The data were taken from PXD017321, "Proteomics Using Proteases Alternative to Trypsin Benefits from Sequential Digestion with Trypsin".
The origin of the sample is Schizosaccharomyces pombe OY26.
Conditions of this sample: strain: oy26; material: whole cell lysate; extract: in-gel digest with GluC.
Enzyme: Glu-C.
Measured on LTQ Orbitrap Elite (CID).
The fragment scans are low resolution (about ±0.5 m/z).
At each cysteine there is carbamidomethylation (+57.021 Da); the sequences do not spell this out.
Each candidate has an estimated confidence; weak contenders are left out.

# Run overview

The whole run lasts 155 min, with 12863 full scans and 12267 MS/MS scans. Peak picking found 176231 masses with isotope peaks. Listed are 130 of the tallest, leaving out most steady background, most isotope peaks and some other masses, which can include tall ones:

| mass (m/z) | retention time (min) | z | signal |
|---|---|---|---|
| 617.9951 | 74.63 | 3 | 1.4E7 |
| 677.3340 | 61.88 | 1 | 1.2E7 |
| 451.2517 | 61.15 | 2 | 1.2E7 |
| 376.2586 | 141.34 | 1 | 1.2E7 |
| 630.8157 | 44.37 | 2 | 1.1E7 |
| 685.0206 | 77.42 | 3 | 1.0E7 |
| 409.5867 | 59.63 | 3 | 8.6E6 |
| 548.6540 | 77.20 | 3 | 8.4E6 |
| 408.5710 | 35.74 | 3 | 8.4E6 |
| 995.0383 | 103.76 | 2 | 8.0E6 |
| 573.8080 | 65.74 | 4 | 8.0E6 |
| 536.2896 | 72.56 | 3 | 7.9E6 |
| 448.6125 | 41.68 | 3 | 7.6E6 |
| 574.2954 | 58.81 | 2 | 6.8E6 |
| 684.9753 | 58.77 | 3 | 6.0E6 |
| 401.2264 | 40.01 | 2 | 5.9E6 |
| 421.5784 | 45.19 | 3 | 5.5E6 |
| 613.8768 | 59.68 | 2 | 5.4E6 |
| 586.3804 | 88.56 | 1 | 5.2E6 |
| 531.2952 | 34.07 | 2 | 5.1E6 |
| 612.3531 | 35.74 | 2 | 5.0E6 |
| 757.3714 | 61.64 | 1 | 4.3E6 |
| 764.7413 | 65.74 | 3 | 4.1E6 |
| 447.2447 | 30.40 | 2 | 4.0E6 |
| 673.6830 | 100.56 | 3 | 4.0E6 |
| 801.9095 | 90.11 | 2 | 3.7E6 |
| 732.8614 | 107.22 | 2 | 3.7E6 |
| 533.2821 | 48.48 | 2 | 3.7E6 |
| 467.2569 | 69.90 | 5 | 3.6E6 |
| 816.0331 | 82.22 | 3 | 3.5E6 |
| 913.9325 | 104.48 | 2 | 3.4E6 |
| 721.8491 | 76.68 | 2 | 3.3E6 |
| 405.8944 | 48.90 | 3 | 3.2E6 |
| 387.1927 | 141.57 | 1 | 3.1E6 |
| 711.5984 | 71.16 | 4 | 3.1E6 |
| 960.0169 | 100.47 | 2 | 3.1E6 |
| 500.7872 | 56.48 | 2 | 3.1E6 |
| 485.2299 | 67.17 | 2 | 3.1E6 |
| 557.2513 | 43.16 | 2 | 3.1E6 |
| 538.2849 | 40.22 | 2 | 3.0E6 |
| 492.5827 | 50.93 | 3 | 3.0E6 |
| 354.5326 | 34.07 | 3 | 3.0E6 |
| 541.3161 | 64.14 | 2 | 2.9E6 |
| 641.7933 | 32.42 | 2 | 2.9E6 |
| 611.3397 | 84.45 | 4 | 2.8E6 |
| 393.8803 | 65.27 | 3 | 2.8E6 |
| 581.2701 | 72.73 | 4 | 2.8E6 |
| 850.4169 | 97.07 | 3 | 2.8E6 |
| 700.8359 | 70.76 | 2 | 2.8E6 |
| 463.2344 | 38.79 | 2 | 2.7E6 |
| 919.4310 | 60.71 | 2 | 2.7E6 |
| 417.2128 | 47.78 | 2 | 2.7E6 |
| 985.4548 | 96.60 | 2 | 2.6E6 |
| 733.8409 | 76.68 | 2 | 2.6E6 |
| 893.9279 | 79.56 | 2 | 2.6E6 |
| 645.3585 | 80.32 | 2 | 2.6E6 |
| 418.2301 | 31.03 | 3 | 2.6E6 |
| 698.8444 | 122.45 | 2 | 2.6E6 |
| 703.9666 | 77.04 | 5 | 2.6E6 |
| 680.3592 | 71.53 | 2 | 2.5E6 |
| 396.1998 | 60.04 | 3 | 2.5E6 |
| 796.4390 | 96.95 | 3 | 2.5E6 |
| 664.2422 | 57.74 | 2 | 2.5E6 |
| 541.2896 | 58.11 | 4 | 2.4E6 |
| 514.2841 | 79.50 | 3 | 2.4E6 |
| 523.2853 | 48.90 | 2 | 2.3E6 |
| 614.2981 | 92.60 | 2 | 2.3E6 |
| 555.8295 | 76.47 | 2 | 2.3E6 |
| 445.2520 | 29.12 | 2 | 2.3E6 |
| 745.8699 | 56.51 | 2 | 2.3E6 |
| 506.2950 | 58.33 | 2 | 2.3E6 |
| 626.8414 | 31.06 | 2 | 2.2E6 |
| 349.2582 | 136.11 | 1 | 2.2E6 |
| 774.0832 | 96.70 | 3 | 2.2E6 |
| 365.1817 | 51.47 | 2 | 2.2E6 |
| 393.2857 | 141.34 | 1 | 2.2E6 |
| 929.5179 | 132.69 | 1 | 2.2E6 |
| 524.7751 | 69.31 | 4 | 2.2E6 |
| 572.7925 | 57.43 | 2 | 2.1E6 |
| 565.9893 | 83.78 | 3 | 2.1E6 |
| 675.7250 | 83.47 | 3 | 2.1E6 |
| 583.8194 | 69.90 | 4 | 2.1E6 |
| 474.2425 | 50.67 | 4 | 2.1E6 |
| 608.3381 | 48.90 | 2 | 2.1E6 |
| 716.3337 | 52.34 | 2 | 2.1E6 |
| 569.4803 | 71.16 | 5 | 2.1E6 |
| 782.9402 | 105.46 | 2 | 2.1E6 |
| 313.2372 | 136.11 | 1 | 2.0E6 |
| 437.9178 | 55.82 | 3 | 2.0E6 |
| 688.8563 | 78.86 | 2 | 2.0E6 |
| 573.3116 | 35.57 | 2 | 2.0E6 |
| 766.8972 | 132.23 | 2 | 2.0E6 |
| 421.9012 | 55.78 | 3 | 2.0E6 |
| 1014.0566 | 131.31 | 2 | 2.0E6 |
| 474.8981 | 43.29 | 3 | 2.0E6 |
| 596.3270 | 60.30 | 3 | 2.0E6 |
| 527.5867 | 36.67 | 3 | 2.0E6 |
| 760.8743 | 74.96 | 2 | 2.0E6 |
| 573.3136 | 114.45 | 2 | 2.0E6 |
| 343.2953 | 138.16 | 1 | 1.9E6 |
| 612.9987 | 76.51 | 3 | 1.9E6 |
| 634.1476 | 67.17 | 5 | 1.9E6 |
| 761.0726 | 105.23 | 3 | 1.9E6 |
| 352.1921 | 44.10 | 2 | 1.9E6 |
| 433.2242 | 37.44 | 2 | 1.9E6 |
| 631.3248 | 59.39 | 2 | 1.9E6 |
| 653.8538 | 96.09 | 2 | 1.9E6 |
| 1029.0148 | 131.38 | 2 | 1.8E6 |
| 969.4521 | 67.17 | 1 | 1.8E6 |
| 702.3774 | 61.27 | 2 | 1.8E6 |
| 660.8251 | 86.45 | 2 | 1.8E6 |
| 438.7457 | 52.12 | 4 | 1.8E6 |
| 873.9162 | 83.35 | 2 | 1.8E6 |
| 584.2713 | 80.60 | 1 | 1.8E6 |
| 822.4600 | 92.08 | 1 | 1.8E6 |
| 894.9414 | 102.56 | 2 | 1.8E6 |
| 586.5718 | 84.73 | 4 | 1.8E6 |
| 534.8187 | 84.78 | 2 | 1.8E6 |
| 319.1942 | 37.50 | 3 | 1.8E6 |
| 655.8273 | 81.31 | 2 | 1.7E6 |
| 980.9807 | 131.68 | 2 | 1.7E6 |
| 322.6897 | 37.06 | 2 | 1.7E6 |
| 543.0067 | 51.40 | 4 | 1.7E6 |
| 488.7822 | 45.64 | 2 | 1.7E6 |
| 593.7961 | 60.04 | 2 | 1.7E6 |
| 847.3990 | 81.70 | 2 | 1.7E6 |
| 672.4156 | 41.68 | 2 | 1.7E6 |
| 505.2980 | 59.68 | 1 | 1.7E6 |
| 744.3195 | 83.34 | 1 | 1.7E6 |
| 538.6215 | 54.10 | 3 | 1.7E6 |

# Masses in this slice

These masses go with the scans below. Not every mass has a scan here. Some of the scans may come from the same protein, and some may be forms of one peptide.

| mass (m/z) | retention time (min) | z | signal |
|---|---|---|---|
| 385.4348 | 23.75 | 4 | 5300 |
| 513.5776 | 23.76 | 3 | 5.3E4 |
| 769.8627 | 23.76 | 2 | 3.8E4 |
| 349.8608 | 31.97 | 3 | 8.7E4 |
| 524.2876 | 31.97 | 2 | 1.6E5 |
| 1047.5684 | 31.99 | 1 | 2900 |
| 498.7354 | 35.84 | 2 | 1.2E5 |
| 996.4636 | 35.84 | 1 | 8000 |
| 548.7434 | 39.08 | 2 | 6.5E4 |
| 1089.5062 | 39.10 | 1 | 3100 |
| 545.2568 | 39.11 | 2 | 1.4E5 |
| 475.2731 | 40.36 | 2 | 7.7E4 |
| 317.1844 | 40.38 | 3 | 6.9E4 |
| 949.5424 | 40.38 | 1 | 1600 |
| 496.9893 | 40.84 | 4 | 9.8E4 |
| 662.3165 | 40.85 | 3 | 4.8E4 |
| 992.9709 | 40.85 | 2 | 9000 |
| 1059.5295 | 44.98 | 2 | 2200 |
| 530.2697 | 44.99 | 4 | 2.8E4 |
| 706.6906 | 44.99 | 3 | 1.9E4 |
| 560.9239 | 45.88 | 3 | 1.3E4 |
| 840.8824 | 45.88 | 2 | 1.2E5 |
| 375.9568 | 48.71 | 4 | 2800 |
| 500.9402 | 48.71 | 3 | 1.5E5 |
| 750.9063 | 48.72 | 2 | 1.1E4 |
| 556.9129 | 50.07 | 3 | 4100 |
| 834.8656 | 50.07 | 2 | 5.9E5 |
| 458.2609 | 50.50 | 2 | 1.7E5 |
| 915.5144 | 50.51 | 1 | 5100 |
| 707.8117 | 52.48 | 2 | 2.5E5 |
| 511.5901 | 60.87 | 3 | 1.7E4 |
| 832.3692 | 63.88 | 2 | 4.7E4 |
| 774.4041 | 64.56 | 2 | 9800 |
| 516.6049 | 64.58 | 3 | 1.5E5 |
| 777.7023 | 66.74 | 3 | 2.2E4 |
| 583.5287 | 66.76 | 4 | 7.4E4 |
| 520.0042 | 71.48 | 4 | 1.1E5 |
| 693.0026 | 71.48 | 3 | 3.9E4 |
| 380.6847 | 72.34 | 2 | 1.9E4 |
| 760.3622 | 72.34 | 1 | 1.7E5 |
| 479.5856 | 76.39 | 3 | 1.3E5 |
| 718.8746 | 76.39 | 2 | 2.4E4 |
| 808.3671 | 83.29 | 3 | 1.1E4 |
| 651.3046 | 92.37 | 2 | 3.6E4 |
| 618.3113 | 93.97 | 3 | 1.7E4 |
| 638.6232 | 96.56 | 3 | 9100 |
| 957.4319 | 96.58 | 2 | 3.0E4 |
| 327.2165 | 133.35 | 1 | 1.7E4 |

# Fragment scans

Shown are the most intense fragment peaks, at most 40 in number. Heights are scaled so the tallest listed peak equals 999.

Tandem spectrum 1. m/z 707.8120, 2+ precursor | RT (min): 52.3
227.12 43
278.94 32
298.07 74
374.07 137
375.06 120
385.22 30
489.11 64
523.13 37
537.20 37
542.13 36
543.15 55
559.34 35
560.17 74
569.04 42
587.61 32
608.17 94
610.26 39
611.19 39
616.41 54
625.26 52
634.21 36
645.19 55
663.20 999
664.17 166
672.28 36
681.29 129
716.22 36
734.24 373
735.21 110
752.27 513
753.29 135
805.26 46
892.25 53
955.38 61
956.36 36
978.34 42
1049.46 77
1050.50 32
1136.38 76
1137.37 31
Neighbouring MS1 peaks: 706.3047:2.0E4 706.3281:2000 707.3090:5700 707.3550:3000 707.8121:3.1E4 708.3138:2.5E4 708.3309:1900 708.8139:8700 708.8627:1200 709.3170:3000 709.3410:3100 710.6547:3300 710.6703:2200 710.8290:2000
Ion assignments: y2 +ME 278.94, y6 663.20, y7 +A 734.24, y8 +A 805.26, y9 +S 892.25, b5 523.13, b6 +S 610.26, b7 +A 681.29, b8 +A 752.27, b10 +PE 978.34, b11 +A 1049.46, b12 +S 1136.38, y6-H2O 645.19, y7-H2O 716.22, y6 M+1 664.17, y7 M+1 735.21, b8 M+1 753.29, b11 M+1 1050.50, b12 M+1 1137.37
Sequence: GSKSYSAAPEASME (99%)
Protein: Pre-mRNA-splicing factor srp2 (srp2, P78814)

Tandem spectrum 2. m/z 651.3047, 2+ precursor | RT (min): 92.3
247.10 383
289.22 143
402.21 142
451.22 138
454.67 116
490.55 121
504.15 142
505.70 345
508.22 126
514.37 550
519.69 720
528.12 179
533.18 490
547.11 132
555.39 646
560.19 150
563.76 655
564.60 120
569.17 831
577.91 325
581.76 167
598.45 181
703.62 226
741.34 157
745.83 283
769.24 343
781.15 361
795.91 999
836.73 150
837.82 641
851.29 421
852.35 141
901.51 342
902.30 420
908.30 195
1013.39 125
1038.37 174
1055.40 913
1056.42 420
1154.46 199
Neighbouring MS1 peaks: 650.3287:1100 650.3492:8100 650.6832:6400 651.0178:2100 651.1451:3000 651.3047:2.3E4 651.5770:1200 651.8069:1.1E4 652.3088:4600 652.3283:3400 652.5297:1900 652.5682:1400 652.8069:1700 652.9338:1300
Ion assignments: y2 +VE 247.10, y4 +GF 451.22, y7 +NGF 769.24, y9 +LM 1013.39, b2 +CK 289.22, b3 +L 402.21, b4 +M 533.18, b7 +NGF 851.29, b8 +G 908.30, b8^2+ 454.67, b9 +F 1055.40, b9^2+ 528.12, b10 +V 1154.46, b10^2+ 577.91, b9-NH3 1038.37, b7 M+1 852.35, b9 M+1 1056.42
Sequence: CKLMNGFGFVE (99%)
Protein: Pre-mRNA-splicing factor srp2 (srp2, P78814)

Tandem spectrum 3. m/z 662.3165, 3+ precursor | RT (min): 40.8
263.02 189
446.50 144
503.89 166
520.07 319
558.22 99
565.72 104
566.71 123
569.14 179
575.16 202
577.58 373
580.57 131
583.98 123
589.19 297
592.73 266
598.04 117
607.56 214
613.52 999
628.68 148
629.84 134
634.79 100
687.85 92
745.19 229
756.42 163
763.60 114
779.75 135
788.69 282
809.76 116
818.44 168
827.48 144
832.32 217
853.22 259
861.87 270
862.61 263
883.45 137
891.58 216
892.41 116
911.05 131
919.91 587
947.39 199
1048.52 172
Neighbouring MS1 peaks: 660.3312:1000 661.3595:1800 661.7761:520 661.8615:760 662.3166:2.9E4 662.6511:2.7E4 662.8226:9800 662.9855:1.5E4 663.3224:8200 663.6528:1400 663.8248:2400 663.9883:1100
Ion assignments: y2 +DE 263.02, y7 853.22, y9^2+ +GK 520.07, y10^2+ +D 577.58, y11^2+ +D 634.79, y13^2+ +KE 763.60, y14^2+ +K 827.48, y16^3+ +TE 628.68, b7 832.32, b8 +D 947.39, b10^2+ +GK 566.71, b13^2+ +KDL 745.19, b14^2+ +S 788.69, b15^2+ +F 861.87, b15^3+ 575.16, b16^2+ +D 919.91, b16^3+ 613.52
Sequence: TTEKKEDDGKKDLSFDE (99%)
Protein: La protein homolog (sla1, P87058)

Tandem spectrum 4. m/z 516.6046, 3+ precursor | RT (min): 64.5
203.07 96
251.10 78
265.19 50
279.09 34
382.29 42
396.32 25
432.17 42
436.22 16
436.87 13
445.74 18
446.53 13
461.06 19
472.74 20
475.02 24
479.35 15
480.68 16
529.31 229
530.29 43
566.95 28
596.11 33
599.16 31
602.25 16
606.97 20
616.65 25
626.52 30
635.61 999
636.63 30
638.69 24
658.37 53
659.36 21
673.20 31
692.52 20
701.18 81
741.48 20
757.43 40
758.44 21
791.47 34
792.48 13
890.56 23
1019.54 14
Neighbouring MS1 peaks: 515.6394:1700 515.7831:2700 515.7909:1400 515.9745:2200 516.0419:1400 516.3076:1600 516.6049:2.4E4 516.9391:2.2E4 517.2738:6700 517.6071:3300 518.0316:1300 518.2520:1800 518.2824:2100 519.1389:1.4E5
Ion assignments: y4 432.17, y5 +P 529.31, y5^2+ 265.19, y6 +E 658.37, y7 +V 757.43, y12^2+ 635.61, b2 +FM 279.09, b7 791.47, b7^2+ 396.32, b8 +V 890.56, b9 +E 1019.54, y12-H2O^2+ 626.52, b4-H2O^2+ 203.07, a2 251.10, y13^2+ or b13^2+ 701.18, y5 M+1 530.29, y6 M+1 659.36, y7 M+1 758.44, b7 M+1 792.48
Sequence: FMGSRIVVEPARGE (99%)
Protein: Pre-mRNA-splicing factor srp2 (srp2, P78814)

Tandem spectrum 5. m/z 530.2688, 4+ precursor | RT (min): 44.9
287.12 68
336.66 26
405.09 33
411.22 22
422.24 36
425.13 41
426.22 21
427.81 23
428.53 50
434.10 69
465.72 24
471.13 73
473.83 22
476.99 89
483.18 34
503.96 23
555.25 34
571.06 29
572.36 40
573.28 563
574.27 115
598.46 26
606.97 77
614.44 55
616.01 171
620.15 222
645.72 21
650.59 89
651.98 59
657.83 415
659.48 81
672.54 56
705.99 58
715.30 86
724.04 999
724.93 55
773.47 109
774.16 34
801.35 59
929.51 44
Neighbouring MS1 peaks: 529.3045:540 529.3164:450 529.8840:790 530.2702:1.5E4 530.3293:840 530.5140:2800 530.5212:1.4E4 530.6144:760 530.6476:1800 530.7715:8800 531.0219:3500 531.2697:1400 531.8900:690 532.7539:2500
Ion assignments: y5 573.28, y6 +V 672.54, y7 +E 801.35, b10^2+ 572.36, b11^2+ +S 616.01, b12^2+ +S 659.48, b13^2+ +E 724.04, b14^2+ +V 773.47, b18^3+ 657.83, y5-H2O 555.25, b12-H2O^2+ 650.59, b13-NH3^2+ or b13-H2O^2+ 715.30, y5 M+1 574.27
Sequence: IKDISSKQENSSEVPKAEE (90%)
Protein: La protein homolog (sla1, P87058)

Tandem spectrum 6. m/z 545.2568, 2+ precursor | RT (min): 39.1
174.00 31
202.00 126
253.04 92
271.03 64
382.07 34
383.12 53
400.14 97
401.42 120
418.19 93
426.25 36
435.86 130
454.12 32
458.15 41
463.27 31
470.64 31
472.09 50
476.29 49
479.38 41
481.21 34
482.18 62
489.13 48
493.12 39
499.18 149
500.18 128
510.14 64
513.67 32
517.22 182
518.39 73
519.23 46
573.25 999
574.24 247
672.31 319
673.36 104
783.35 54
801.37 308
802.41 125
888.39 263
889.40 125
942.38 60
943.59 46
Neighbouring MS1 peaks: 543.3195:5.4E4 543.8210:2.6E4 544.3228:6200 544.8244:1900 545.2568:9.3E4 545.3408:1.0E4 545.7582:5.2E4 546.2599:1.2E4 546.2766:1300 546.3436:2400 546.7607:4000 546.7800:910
Compared with scan 5, this peptide measures about 1028.55 Da lighter. Shared peaks include that scan's y5, y6 and y7.
Ion assignments: y4 476.29, y5 +P 573.25, y6 +V 672.31, y7 +E 801.37, y7^2+ 401.42, y8 +S 888.39, b2 +NS 202.00, b4 +SE 418.19, b5 +V 517.22, b9 942.38, y4-H2O 458.15, y7-H2O 783.35, y8-H2O^2+ 435.86, b3-H2O 271.03, b4-H2O 400.14, b5-H2O 499.18, a2 174.00, a5 489.13, b5 M+1 518.39, y5 M+1 574.24, y6 M+1 673.36, y7 M+1 802.41, y8 M+1 889.40
Sequence: NSSEVPKAEE (99%)
Protein: La protein homolog (sla1, P87058)

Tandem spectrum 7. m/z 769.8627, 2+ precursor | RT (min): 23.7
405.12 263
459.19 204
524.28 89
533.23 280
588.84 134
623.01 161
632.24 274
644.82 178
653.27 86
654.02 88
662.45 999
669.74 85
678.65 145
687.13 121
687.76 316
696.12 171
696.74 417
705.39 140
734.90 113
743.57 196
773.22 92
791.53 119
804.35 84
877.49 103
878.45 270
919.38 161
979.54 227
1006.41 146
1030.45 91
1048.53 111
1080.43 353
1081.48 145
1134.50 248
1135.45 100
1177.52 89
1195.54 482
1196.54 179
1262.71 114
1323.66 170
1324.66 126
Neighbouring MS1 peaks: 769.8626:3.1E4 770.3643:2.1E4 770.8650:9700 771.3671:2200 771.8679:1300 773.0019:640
Ion assignments: y3 +KEE 405.12, y4 +K 533.23, y6 +EE 791.53, y7 +S 878.45, y8 +T 979.54, y9 +T 1080.43, y10 +D 1195.54, y11 +K 1323.66, b4 459.19, b8 877.49, b9 +E 1006.41, b10 +K 1134.50, b11 +K 1262.71, b12^2+ +E 696.74, y10-H2O 1177.52, y5 or y11^2+ 662.45, y9 M+1 1081.48, b10 M+1 1135.45, y10 M+1 1196.54, y11 M+1 1324.66
Sequence: SQKDTTSEEKKEE (99%)
Protein: La protein homolog (sla1, P87058)

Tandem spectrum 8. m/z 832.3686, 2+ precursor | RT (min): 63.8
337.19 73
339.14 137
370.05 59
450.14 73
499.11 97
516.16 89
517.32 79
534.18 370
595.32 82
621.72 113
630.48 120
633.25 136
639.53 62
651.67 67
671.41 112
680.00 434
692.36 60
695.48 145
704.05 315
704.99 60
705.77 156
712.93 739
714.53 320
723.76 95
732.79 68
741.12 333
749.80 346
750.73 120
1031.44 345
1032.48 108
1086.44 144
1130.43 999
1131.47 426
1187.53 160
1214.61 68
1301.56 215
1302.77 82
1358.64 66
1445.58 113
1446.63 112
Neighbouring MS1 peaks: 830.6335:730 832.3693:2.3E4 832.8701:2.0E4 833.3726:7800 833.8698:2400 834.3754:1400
Ion assignments: y6 534.18, y7 +V 633.25, y11 1086.44, y12 +Q 1214.61, y14^2+ +PL 712.93, b3 +(-17.03)-QQP 337.19, b4 +L 450.14, b6 +QN 692.36, b9 +HSD 1031.44, b10 +V 1130.43, b11 +G 1187.53, b12 +N 1301.56, b13 +G 1358.64, b13^2+ 680.00, b14 +S 1445.58, b14^2+ 723.76, y6-H2O or b9^2+ 516.16, b9 M+1 1032.48, b10 M+1 1131.47, b14 M+1 1446.63
Sequence: (-17.03)-QQPLQNHSDVGNGSAE (99%)
Protein: Pre-mRNA-splicing factor srp2 (srp2, P78814)

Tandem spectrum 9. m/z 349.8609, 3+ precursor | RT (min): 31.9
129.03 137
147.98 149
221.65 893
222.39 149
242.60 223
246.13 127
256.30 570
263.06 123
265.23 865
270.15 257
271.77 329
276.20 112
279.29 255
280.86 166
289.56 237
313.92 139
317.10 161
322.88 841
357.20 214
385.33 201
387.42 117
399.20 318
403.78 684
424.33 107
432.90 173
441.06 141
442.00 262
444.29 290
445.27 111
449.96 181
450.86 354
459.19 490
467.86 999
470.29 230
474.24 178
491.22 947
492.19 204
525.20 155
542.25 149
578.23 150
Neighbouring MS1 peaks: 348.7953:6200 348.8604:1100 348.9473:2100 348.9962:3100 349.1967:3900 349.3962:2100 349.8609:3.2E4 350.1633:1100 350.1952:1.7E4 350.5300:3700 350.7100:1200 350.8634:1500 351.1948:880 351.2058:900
Ion assignments: y1 +E 147.98, y2 +Q 276.20, y4 +SK 491.22, y4^2+ 246.13, y5 +S 578.23, y5^2+ 289.56, y7^2+ +DI 403.78, y8^2+ +K 467.86, b3 +IKD 357.20, b4 +I 470.29, b5^2+ +S 279.29, b6^2+ +S 322.88, b8^2+ +KQ 450.86, y4-NH3 474.24, b5-H2O^2+ 270.15, y4 M+1 492.19
Sequence: IKDISSKQE (99%)
Protein: La protein homolog (sla1, P87058)

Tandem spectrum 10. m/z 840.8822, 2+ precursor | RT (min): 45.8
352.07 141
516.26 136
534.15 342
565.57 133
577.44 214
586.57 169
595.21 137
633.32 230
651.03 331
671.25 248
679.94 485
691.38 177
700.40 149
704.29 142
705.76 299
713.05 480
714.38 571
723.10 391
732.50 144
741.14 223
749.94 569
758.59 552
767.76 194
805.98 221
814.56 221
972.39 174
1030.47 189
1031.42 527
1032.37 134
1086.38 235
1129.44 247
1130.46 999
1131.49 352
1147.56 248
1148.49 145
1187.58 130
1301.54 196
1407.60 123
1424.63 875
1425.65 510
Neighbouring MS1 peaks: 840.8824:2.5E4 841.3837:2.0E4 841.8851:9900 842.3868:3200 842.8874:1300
Compared with scan 8, this peptide measures about 17.03 Da heavier. The peaks in common include that scan's y6, y7, y11 and y14^2+. Moved by the same mass: scan 8's b10 to 1147.56.
Ion assignments: y6 534.15, y7 +V 633.32, y10 +HSD 972.39, y11 +N 1086.38, y14 +PLQ 1424.63, y14^2+ 713.05, b5 595.21, b10 1147.56, y14-NH3 1407.60, b5-H2O 577.44, b6-H2O 691.38, b9-H2O 1030.47, b9-NH3 1031.42, b10-H2O 1129.44, b11-NH3 1187.58, b12-NH3 1301.54, b9-NH3 M+1 1032.37, b10 M+1 1148.49, y14 M+1 1425.65
Sequence: QQPLQNHSDVGNGSAE (90%)
Protein: Pre-mRNA-splicing factor srp2 (srp2, P78814)

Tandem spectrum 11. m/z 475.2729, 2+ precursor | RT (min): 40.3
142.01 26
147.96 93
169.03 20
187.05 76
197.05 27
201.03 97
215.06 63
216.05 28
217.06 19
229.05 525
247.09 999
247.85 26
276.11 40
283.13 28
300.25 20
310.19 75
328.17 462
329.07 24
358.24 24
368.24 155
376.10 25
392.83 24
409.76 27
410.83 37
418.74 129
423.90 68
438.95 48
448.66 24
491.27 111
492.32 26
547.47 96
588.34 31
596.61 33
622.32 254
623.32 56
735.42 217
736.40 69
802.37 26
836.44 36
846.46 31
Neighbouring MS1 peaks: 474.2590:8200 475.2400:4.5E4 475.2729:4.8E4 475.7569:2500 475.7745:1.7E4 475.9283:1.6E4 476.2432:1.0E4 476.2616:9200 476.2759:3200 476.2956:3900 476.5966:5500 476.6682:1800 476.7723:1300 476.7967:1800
Ion assignments: y1 +E 147.96, y2 +K 276.11, y4 +SK 491.27, y5 +M 622.32, y6 +I 735.42, y6^2+ 368.24, y7 +T 836.44, y7^2+ 418.74, b2 +LT 215.06, b3 +I 328.17, b7 802.37, b2-H2O 197.05, b3-H2O 310.19, a2 187.05, a3 300.25, y4 M+1 492.32, y5 M+1 623.32, y6 M+1 736.40
Sequence: LTIMSKKE (99%)
Protein: La protein homolog (sla1, P87058)

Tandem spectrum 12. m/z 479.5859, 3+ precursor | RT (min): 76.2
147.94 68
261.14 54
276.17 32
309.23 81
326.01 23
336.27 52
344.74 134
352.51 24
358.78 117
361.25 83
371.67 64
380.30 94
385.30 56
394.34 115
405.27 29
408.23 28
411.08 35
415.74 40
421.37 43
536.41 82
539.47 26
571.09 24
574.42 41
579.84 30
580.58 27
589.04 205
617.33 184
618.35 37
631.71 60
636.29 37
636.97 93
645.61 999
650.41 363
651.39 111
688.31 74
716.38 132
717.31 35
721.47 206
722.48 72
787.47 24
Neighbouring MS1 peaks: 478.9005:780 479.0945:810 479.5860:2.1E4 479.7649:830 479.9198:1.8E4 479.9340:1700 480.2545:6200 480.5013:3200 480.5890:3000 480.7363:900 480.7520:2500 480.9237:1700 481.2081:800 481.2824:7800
Ion assignments: y2 +LE 261.14, y3 +F 408.23, y4 +K 536.41, y5 +N 650.41, y6 +A 721.47, y6^2+ 361.25, b2 +FK 276.17, b3 +E 405.27, b5 +PD 617.33, b5^2+ 309.23, b6 +V 716.38, b6^2+ 358.78, b7 +A 787.47, b7^2+ 394.34, b10^2+ +NKF 589.04, b10-H2O^2+ 579.84, y11^2+ or b11^2+ 645.61, b5 M+1 618.35, y5 M+1 651.39, b6 M+1 717.31, y6 M+1 722.48
Sequence: FKEPDVANKFLE (99%)
Protein: La protein homolog (sla1, P87058)

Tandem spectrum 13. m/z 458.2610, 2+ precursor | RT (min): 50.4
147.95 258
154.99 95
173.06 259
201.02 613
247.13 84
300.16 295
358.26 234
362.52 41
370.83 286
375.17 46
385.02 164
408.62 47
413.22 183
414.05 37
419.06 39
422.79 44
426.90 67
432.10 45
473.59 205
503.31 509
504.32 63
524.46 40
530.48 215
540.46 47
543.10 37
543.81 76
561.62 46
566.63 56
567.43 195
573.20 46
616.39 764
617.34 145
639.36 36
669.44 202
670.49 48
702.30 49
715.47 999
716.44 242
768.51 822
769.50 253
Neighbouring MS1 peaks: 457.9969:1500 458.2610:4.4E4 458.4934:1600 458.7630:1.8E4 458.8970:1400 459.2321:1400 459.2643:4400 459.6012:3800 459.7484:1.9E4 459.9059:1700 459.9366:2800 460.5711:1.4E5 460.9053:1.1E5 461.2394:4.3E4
Ion assignments: y1 +E 147.95, y2 +V 247.13, y3 +Q 375.17, y4 +K 503.31, y5 +L 616.39, y6 +V 715.47, y7^2+ +E 422.79, b2 +AE 201.02, b3 +V 300.16, b4 +L 413.22, b6 +KQ 669.44, b7 +V 768.51, b7^2+ 385.02, b5-NH3 524.46, a2 173.06, y6^2+ or y3-NH3 358.26, b4 M+1 414.05, y4 M+1 504.32, y5 M+1 617.34, b6 M+1 670.49, y6 M+1 716.44, b7 M+1 769.50
Sequence: AEVLKQVE (99%)
Protein: La protein homolog (sla1, P87058)

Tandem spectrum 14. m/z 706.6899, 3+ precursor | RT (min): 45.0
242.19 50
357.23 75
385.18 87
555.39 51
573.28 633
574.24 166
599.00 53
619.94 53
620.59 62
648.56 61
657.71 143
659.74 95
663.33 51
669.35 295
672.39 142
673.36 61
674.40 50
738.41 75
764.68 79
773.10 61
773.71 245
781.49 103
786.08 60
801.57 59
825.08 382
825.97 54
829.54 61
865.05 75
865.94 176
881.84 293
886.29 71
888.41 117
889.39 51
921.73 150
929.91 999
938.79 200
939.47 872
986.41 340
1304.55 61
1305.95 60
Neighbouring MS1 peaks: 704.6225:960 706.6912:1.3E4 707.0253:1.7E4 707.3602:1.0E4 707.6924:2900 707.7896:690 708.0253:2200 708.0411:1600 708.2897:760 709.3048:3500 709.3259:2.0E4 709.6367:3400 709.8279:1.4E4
The same neutral mass as scan 5, at another charge and at about the same time. Recurring here: scan 5's b12^2+, b14^2+, b18^3+, y5, y6 and y7.
Ion assignments: y5 573.28, y6 +V 672.39, y7 +E 801.57, y8 +S 888.41, y14^2+ 781.49, y15^2+ +S 825.08, y16^2+ +I 881.84, y17^2+ +D 938.79, y18^3+ +K 669.35, b2 +IK 242.19, b3 +D 357.23, b12^2+ 659.74, b14^2+ +EV 773.71, b16^2+ +PK 886.29, b17^2+ +A 921.73, b18^2+ +E 986.41, b18^3+ 657.71, y5-H2O 555.39, y17-H2O^2+ 929.91, y5 M+1 574.24, y6 M+1 673.36, y8 M+1 889.39
Sequence: IKDISSKQENSSEVPKAEE (99%)
Protein: La protein homolog (sla1, P87058)

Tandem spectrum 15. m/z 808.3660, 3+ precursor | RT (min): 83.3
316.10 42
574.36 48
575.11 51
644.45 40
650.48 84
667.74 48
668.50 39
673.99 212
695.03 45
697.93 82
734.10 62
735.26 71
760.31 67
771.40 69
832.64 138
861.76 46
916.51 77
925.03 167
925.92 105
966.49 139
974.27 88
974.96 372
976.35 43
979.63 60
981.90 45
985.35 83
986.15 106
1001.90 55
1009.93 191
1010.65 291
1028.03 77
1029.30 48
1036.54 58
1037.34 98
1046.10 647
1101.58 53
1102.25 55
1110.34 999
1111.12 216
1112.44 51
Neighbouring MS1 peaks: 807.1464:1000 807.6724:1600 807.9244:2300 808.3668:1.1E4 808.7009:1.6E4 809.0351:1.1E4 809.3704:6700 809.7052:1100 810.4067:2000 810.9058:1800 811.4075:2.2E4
Ion assignments: y5 575.11, y7 +GQ 760.31, b10^2+ 574.36, b16^2+ 832.64, b18^2+ +GQ 925.03, b19^2+ +V 974.27, b20^2+ +A 1009.93, b22^2+ +AE 1110.34, y2-H2O 316.10, b21-H2O^2+ 1036.54
Sequence: QQPLQNHSDVGN(+0.98)GSAEGQVAAEW (75%)
Protein: Pre-mRNA-splicing factor srp2 (srp2, P78814), if the peptide is right

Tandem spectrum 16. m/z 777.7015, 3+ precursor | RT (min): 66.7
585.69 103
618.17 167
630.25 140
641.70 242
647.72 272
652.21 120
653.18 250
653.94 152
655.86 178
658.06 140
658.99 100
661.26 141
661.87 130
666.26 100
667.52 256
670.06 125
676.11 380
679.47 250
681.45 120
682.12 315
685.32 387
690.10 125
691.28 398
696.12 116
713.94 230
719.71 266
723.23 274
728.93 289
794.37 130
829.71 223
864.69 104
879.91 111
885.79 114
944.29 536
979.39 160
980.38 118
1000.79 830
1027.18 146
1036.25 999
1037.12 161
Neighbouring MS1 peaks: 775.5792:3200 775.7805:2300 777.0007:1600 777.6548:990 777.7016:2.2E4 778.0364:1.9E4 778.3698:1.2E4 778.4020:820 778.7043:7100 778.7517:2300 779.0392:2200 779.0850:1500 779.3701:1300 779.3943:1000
Ion assignments: b5 666.26, b6 +K 794.37, b10^2+ 585.69, b14^2+ 829.71, b15^2+ +T 879.91, b16^2+ +Q 944.29, b17^2+ +I 1000.79, b18^2+ +A 1036.25, b18^3+ 691.28, y12^2+ or b17^3+ 667.52
Sequence: RSVYCKGFGDEKDDTQIALE (99%)
Protein: La protein homolog (sla1, P87058)

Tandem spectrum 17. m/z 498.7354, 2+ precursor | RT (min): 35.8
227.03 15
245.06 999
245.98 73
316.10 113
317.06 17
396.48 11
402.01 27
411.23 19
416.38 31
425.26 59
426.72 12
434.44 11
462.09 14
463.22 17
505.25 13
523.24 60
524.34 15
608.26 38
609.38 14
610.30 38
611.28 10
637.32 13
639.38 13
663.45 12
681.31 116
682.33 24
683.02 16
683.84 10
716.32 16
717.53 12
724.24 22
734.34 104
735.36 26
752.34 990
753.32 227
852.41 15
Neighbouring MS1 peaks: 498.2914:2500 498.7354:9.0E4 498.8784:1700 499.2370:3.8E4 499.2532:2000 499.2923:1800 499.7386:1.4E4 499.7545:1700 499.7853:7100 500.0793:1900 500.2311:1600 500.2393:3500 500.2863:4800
Against scan 1, this peptide measures about 418.15 Da lighter. Recurring here: scan 1's b5, b6, b7 and b8. Moved by the same mass: scan 1's y6 to 245.06 (y2 here), y7 to 316.10 (y3 here).
Ion assignments: y2 +PE 245.06, y3 +A 316.10, y7 724.24, b5 523.24, b6 +S 610.30, b7 +A 681.31, b8 +A 752.34, b9^2+ +P 425.26, b8-H2O 734.34, b5 M+1 524.34, b6 M+1 611.28, b7 M+1 682.33, b8 M+1 753.32
Sequence: GSKSYSAAPE (99%)
Protein: Pre-mRNA-splicing factor srp2 (srp2, P78814)

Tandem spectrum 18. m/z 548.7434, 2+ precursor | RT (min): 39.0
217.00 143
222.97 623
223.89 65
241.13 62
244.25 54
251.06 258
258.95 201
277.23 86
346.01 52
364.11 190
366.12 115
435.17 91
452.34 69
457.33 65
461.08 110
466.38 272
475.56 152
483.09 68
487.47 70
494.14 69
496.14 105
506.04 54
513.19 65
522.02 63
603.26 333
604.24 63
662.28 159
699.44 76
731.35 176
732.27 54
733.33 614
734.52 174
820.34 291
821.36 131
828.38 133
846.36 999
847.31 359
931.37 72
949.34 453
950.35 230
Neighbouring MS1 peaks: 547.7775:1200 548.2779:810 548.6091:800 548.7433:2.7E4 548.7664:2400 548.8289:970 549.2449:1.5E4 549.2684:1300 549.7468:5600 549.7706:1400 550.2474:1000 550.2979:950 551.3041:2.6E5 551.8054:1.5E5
Ion assignments: y2 +EE 277.23, y3 +S 364.11, y4 +A 435.17, y6 +PA 603.26, y7 +K 731.35, y8 +D 846.36, b2 +SY 251.06, b3 +D 366.12, b4 +K 494.14, b6 +PA 662.28, b7 +A 733.33, b8 +S 820.34, b9 +E 949.34, y3-H2O 346.01, y8-H2O 828.38, b9-H2O 931.37, a2 222.97, y6 M+1 604.24, y7 M+1 732.27, b7 M+1 734.52, b8 M+1 821.36, y8 M+1 847.31, b9 M+1 950.35
Sequence: SYDKPAASEE (99%)
Protein: Pre-mRNA-splicing factor srp2 (srp2, P78814)

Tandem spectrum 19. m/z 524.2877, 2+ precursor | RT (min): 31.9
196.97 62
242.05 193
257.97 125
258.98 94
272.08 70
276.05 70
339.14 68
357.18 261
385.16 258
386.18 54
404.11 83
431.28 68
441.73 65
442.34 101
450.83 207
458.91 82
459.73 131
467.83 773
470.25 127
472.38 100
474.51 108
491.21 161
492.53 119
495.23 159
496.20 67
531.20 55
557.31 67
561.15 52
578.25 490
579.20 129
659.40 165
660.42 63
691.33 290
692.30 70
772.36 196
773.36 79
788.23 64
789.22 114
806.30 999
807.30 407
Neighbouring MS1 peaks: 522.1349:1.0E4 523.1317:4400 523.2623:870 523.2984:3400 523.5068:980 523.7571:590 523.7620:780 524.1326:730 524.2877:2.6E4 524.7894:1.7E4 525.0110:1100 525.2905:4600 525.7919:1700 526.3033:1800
The same neutral mass as scan 9, in a different charge state and at about the same time. Recurring here: scan 9's b3, b4, b8^2+, y2, y4, y5 and y8^2+.
Ion assignments: y2 +QE 276.05, y3 +K 404.11, y4 +S 491.21, y5 +S 578.25, y6 +I 691.33, y7 +D 806.30, y8^2+ +K 467.83, b2 +IK 242.05, b3 +D 357.18, b4 +I 470.25, b5 +S 557.31, b7 +SK 772.36, b8^2+ +Q 450.83, y5-NH3 561.15, b3-H2O 339.14, y5 M+1 579.20, y6 M+1 692.30, b7 M+1 773.36, y7 M+1 807.30
Sequence: IKDISSKQE (99%)
Protein: La protein homolog (sla1, P87058)

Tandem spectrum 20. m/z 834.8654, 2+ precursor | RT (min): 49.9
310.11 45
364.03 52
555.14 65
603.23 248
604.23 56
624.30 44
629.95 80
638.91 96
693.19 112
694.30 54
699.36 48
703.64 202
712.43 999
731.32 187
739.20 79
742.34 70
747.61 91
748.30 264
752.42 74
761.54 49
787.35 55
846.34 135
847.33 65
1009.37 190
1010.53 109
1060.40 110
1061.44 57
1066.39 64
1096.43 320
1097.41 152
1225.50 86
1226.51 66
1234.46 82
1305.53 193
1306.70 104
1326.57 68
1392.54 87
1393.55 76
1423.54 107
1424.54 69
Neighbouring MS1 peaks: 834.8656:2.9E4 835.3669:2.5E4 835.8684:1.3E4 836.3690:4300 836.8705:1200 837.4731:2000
Compared with scan 18, this peptide measures about 572.24 Da heavier. Recurring here: that scan's y3, y6, y7 and y8. Moved by the same mass: scan 18's b4 to 1066.39 (b10 here), b6 to 1234.46 (b12 here), b7 to 1305.53 (b13 here), b8 to 1392.54 (b14 here).
Ion assignments: y3 +SEE 364.03, y6 +PAA 603.23, y7 +K 731.32, y8 +D 846.34, y9 +Y 1009.37, y10 +S 1096.43, y11 +E 1225.50, y12 +T 1326.57, y13 +P 1423.54, y13^2+ 712.43, y14^2+ +A 748.30, b10 1066.39, b12 +PA 1234.46, b13 +A 1305.53, b14 +S 1392.54, b6-H2O 555.14, y6 M+1 604.23, y8 M+1 847.33, y9 M+1 1010.53, y10 M+1 1097.41, y11 M+1 1226.51, b13 M+1 1306.70, b14 M+1 1393.55, y13 M+1 1424.54
Sequence: SSAPTESYDKPAASEE (99%)
Protein: Pre-mRNA-splicing factor srp2 (srp2, P78814)

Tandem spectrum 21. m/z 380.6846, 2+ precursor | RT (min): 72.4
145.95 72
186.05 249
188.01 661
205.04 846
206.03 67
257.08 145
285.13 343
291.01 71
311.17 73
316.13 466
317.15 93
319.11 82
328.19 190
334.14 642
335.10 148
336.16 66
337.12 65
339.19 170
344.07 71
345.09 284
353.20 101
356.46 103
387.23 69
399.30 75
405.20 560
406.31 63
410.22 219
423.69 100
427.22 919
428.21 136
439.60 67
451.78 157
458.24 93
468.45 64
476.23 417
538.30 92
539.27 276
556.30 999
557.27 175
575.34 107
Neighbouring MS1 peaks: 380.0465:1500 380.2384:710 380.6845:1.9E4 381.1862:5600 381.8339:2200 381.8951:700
Ion assignments: y1 +W 205.04, y2 +E 334.14, y3 +A 405.20, y4 +A 476.23, y5 +V 575.34, b2 +GQ 186.05, b3 +V 285.13, b5 +AA 427.22, b6 +E 556.30, y3-H2O 387.23, y4-H2O 458.24, b4-NH3 339.19, b5-NH3 410.22, b6-H2O 538.30, b6-NH3 539.27, a3 257.08, a4 328.19, a5 399.30, y3 M+1 406.31, b5 M+1 428.21
Sequence: GQVAAEW (99%)
Protein: Pre-mRNA-splicing factor srp2 (srp2, P78814)

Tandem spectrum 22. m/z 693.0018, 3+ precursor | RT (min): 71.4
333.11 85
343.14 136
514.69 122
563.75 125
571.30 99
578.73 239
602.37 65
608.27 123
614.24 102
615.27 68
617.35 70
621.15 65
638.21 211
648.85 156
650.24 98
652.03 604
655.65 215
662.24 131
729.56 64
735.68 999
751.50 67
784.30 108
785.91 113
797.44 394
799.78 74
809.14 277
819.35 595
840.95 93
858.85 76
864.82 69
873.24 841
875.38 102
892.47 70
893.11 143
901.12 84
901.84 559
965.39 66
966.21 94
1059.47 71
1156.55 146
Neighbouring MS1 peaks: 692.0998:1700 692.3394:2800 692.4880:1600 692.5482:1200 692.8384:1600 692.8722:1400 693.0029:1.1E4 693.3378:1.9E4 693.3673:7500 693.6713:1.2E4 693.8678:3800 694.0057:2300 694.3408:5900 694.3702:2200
Ion assignments: y3 +GKE 333.11, y5 +FQ 608.27, y15^3+ 578.73, y16^3+ +D 617.35, b9^2+ 514.69, b11^2+ +IV 621.15, b13^2+ +ND 735.68, b14^2+ +F 809.14, b15^2+ +Q 873.24, b16^2+ +G 901.84, b17^2+ +K 965.39, y7-H2O 819.35, y11-H2O^2+ 652.03, b14-H2O^2+ 799.78, b16-H2O^2+ 892.47, b5 or b10^2+ 571.30
Sequence: VEDARDARDIVNDFQGKE (90%)
Protein: Pre-mRNA-splicing factor srp2 (srp2, P78814)

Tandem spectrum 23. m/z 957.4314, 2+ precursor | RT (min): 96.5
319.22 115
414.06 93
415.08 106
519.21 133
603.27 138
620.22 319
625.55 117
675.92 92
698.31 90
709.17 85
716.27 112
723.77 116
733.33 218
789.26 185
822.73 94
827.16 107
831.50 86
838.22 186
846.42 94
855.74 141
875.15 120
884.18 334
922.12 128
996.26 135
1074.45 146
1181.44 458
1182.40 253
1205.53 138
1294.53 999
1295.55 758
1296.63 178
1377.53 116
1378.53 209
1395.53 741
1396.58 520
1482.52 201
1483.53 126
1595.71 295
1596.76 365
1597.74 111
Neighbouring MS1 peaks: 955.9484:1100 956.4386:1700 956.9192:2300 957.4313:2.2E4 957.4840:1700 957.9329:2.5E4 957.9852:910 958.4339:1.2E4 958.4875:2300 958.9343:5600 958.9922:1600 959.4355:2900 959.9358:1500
Ion assignments: y3 +NGE 319.22, y5 +SL 519.21, y6 +T 620.22, y7 +L 733.33, y10 +RNA 1074.45, y11 +M 1205.53, b6 709.17, b8 +MR 996.26, b10 +NA 1181.44, b11 +L 1294.53, b12 +T 1395.53, b12^2+ 698.31, b13 +S 1482.52, b14 +L 1595.71, y4-H2O 414.06, y4-NH3 415.08, y15-H2O^2+ 831.50, b12-H2O 1377.53, b12-NH3 1378.53, y11^2+ or y6-NH3 603.27, y7-NH3 or y13-H2O^2+ 716.27, y16^2+ or b16^2+ 884.18, b10 M+1 1182.40, b11 M+1 1295.55, b12 M+1 1396.58, b13 M+1 1483.53, b14 M+1 1596.76
Sequence: FSTEEDMRNALTSLNGE (99%)
Protein: Pre-mRNA-splicing factor srp2 (srp2, P78814)

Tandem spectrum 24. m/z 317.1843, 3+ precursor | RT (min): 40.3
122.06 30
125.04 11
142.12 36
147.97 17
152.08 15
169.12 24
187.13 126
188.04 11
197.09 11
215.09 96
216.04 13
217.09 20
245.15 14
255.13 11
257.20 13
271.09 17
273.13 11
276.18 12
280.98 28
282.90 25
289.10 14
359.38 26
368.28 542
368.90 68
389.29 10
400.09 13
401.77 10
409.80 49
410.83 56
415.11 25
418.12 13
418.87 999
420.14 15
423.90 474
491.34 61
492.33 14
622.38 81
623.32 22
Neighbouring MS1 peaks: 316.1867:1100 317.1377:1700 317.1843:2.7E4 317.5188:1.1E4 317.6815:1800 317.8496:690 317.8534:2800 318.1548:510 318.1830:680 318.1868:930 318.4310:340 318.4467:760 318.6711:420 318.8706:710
Same neutral mass as scan 11, in a different charge state and at about the same time. The peaks in common include scan 11's b2, y4, y5, y6^2+ and y7^2+.
Ion assignments: y4 491.34, y5 +M 622.38, y6^2+ +I 368.28, y7^2+ +T 418.87, b2 +LT 215.09, y6-H2O^2+ 359.38, y7-H2O^2+ 409.80, a2 187.13, y4 M+1 492.33, y5 M+1 623.32
Sequence: LTIMSKKE (99%)
Protein: La protein homolog (sla1, P87058)

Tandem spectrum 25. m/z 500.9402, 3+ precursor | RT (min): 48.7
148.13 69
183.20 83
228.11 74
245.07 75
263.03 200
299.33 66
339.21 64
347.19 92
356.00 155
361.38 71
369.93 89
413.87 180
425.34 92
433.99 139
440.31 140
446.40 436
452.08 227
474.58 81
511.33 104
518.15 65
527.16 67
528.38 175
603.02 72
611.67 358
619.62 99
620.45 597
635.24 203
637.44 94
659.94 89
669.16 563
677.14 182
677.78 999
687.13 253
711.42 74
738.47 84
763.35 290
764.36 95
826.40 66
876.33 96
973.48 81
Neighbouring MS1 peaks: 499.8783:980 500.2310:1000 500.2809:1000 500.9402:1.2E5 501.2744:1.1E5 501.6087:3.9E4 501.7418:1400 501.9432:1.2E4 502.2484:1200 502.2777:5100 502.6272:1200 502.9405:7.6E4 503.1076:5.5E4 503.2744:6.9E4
Ion assignments: y1 +E 148.13, y2 +D 263.03, y5 +WGE 635.24, y6 +K 763.35, y7 +L 876.33, y8 +P 973.48, y11^2+ +KTA 637.44, y12^2+ +V 687.13, b2 +KV 228.11, b5 +KTA 528.38, b7 +PL 738.47, b7^2+ 369.93, b8^2+ +K 433.99, b9^2+ +W 527.16, b11^3+ +GE 413.87, b12^2+ +D 677.78, b12^3+ 452.08, y2-H2O 245.07, b3-NH3 339.21, b4-NH3 440.31, b5-NH3 511.33, y6 M+1 764.36
Sequence: KVKTAPLKWGEDE (99%)
Protein: La protein homolog (sla1, P87058)

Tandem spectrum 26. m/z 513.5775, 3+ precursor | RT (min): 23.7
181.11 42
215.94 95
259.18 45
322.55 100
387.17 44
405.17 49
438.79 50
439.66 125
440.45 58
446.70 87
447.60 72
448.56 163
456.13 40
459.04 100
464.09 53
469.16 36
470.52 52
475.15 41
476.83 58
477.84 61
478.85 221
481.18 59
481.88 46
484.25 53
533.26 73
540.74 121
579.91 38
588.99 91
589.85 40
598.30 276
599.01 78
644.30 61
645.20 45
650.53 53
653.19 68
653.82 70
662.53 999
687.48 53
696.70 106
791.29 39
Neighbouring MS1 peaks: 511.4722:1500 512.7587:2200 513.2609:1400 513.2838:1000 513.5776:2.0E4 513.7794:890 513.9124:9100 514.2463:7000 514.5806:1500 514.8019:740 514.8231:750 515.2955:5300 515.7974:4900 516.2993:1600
The same neutral mass as scan 7, at another charge and at about the same time. Shared peaks include scan 7's b4, b12^2+, y3, y4 and y6.
Ion assignments: y3 +KEE 405.17, y4 +K 533.26, y6 +EE 791.29, y9^2+ +TTS 540.74, y10^2+ +D 598.30, y11^2+ +K 662.53, b2 +SQ 215.94, b4 +KD 459.04, b12^2+ 696.70, y7^2+ or b8^2+ 439.66
Sequence: SQKDTTSEEKKEE (99%)
Protein: La protein homolog (sla1, P87058)

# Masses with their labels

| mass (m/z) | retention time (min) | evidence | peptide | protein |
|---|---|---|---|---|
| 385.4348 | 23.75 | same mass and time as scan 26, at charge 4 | SQKDTTSEEKKEE | sla1 |
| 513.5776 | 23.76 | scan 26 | SQKDTTSEEKKEE | sla1 |
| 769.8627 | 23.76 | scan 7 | SQKDTTSEEKKEE | sla1 |
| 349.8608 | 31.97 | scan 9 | IKDISSKQE | sla1 |
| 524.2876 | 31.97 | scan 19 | IKDISSKQE | sla1 |
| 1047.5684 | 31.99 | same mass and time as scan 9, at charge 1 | IKDISSKQE | sla1 |
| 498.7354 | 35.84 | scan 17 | GSKSYSAAPE | srp2 |
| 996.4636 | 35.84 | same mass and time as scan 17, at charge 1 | GSKSYSAAPE | srp2 |
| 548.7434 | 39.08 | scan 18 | SYDKPAASEE | srp2 |
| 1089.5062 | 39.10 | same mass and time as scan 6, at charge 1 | NSSEVPKAEE | sla1 |
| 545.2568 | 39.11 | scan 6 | NSSEVPKAEE | sla1 |
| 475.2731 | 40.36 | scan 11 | LTIMSKKE | sla1 |
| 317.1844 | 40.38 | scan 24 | LTIMSKKE | sla1 |
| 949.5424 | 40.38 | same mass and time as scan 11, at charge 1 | LTIMSKKE | sla1 |
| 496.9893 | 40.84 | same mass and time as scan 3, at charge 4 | TTEKKEDDGKKDLSFDE | sla1 |
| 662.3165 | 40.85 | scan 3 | TTEKKEDDGKKDLSFDE | sla1 |
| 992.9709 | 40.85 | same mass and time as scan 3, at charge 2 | TTEKKEDDGKKDLSFDE | sla1 |
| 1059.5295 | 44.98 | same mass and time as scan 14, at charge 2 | IKDISSKQENSSEVPKAEE | sla1 |
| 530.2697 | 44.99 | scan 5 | IKDISSKQENSSEVPKAEE | sla1 |
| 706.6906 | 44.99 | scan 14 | IKDISSKQENSSEVPKAEE | sla1 |
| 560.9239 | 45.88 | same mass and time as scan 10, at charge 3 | QQPLQNHSDVGNGSAE | srp2 |
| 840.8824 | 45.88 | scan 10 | QQPLQNHSDVGNGSAE | srp2 |
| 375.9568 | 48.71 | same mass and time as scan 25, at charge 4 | KVKTAPLKWGEDE | sla1 |
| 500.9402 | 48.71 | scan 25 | KVKTAPLKWGEDE | sla1 |
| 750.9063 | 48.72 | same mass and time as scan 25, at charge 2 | KVKTAPLKWGEDE | sla1 |
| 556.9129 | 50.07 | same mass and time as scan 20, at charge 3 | SSAPTESYDKPAASEE | srp2 |
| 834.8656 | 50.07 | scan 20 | SSAPTESYDKPAASEE | srp2 |
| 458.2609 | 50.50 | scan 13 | AEVLKQVE | sla1 |
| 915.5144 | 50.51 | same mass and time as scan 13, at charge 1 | AEVLKQVE | sla1 |
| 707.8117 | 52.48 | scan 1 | GSKSYSAAPEASME | srp2 |
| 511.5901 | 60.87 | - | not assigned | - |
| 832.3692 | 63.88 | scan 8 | (-17.03)-QQPLQNHSDVGNGSAE | srp2 |
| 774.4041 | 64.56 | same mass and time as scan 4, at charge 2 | FMGSRIVVEPARGE | srp2 |
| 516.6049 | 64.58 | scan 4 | FMGSRIVVEPARGE | srp2 |
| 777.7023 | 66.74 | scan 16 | RSVYCKGFGDEKDDTQIALE | sla1 |
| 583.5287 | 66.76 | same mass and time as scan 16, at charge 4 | RSVYCKGFGDEKDDTQIALE | sla1 |
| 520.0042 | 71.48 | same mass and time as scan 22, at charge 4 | VEDARDARDIVNDFQGKE | srp2 |
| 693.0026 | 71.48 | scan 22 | VEDARDARDIVNDFQGKE | srp2 |
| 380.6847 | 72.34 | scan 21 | GQVAAEW | srp2 |
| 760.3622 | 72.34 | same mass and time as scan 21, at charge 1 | GQVAAEW | srp2 |
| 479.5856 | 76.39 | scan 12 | FKEPDVANKFLE | sla1 |
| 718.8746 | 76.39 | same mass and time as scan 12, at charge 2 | FKEPDVANKFLE | sla1 |
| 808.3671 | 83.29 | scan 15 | QQPLQNHSDVGN(+0.98)GSAEGQVAAEW (uncertain) | srp2, if the peptide is right |
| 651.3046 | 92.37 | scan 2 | CKLMNGFGFVE | srp2 |
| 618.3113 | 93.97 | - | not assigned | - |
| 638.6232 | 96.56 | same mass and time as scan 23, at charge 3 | FSTEEDMRNALTSLNGE | srp2 |
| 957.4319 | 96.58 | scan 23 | FSTEEDMRNALTSLNGE | srp2 |
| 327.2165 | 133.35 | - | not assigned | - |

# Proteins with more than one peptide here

- Scans 1, 2, 4, 8, 10, 17, 18, 20, 21, 22 and 23: 10 peptides of Pre-mRNA-splicing factor srp2 (srp2, P78814). These scans cover residues 33-75, 141-157 and 313-365 of its 365 residues. Scan 15 may belong here too.
- Scans 3, 5, 6, 7, 9, 11, 12, 13, 14, 16, 19, 24, 25 and 26: 10 peptides of La protein homolog (sla1, P87058). These scans cover residues 10-28, 35-72, 154-173 and 204-236 of its 298 residues.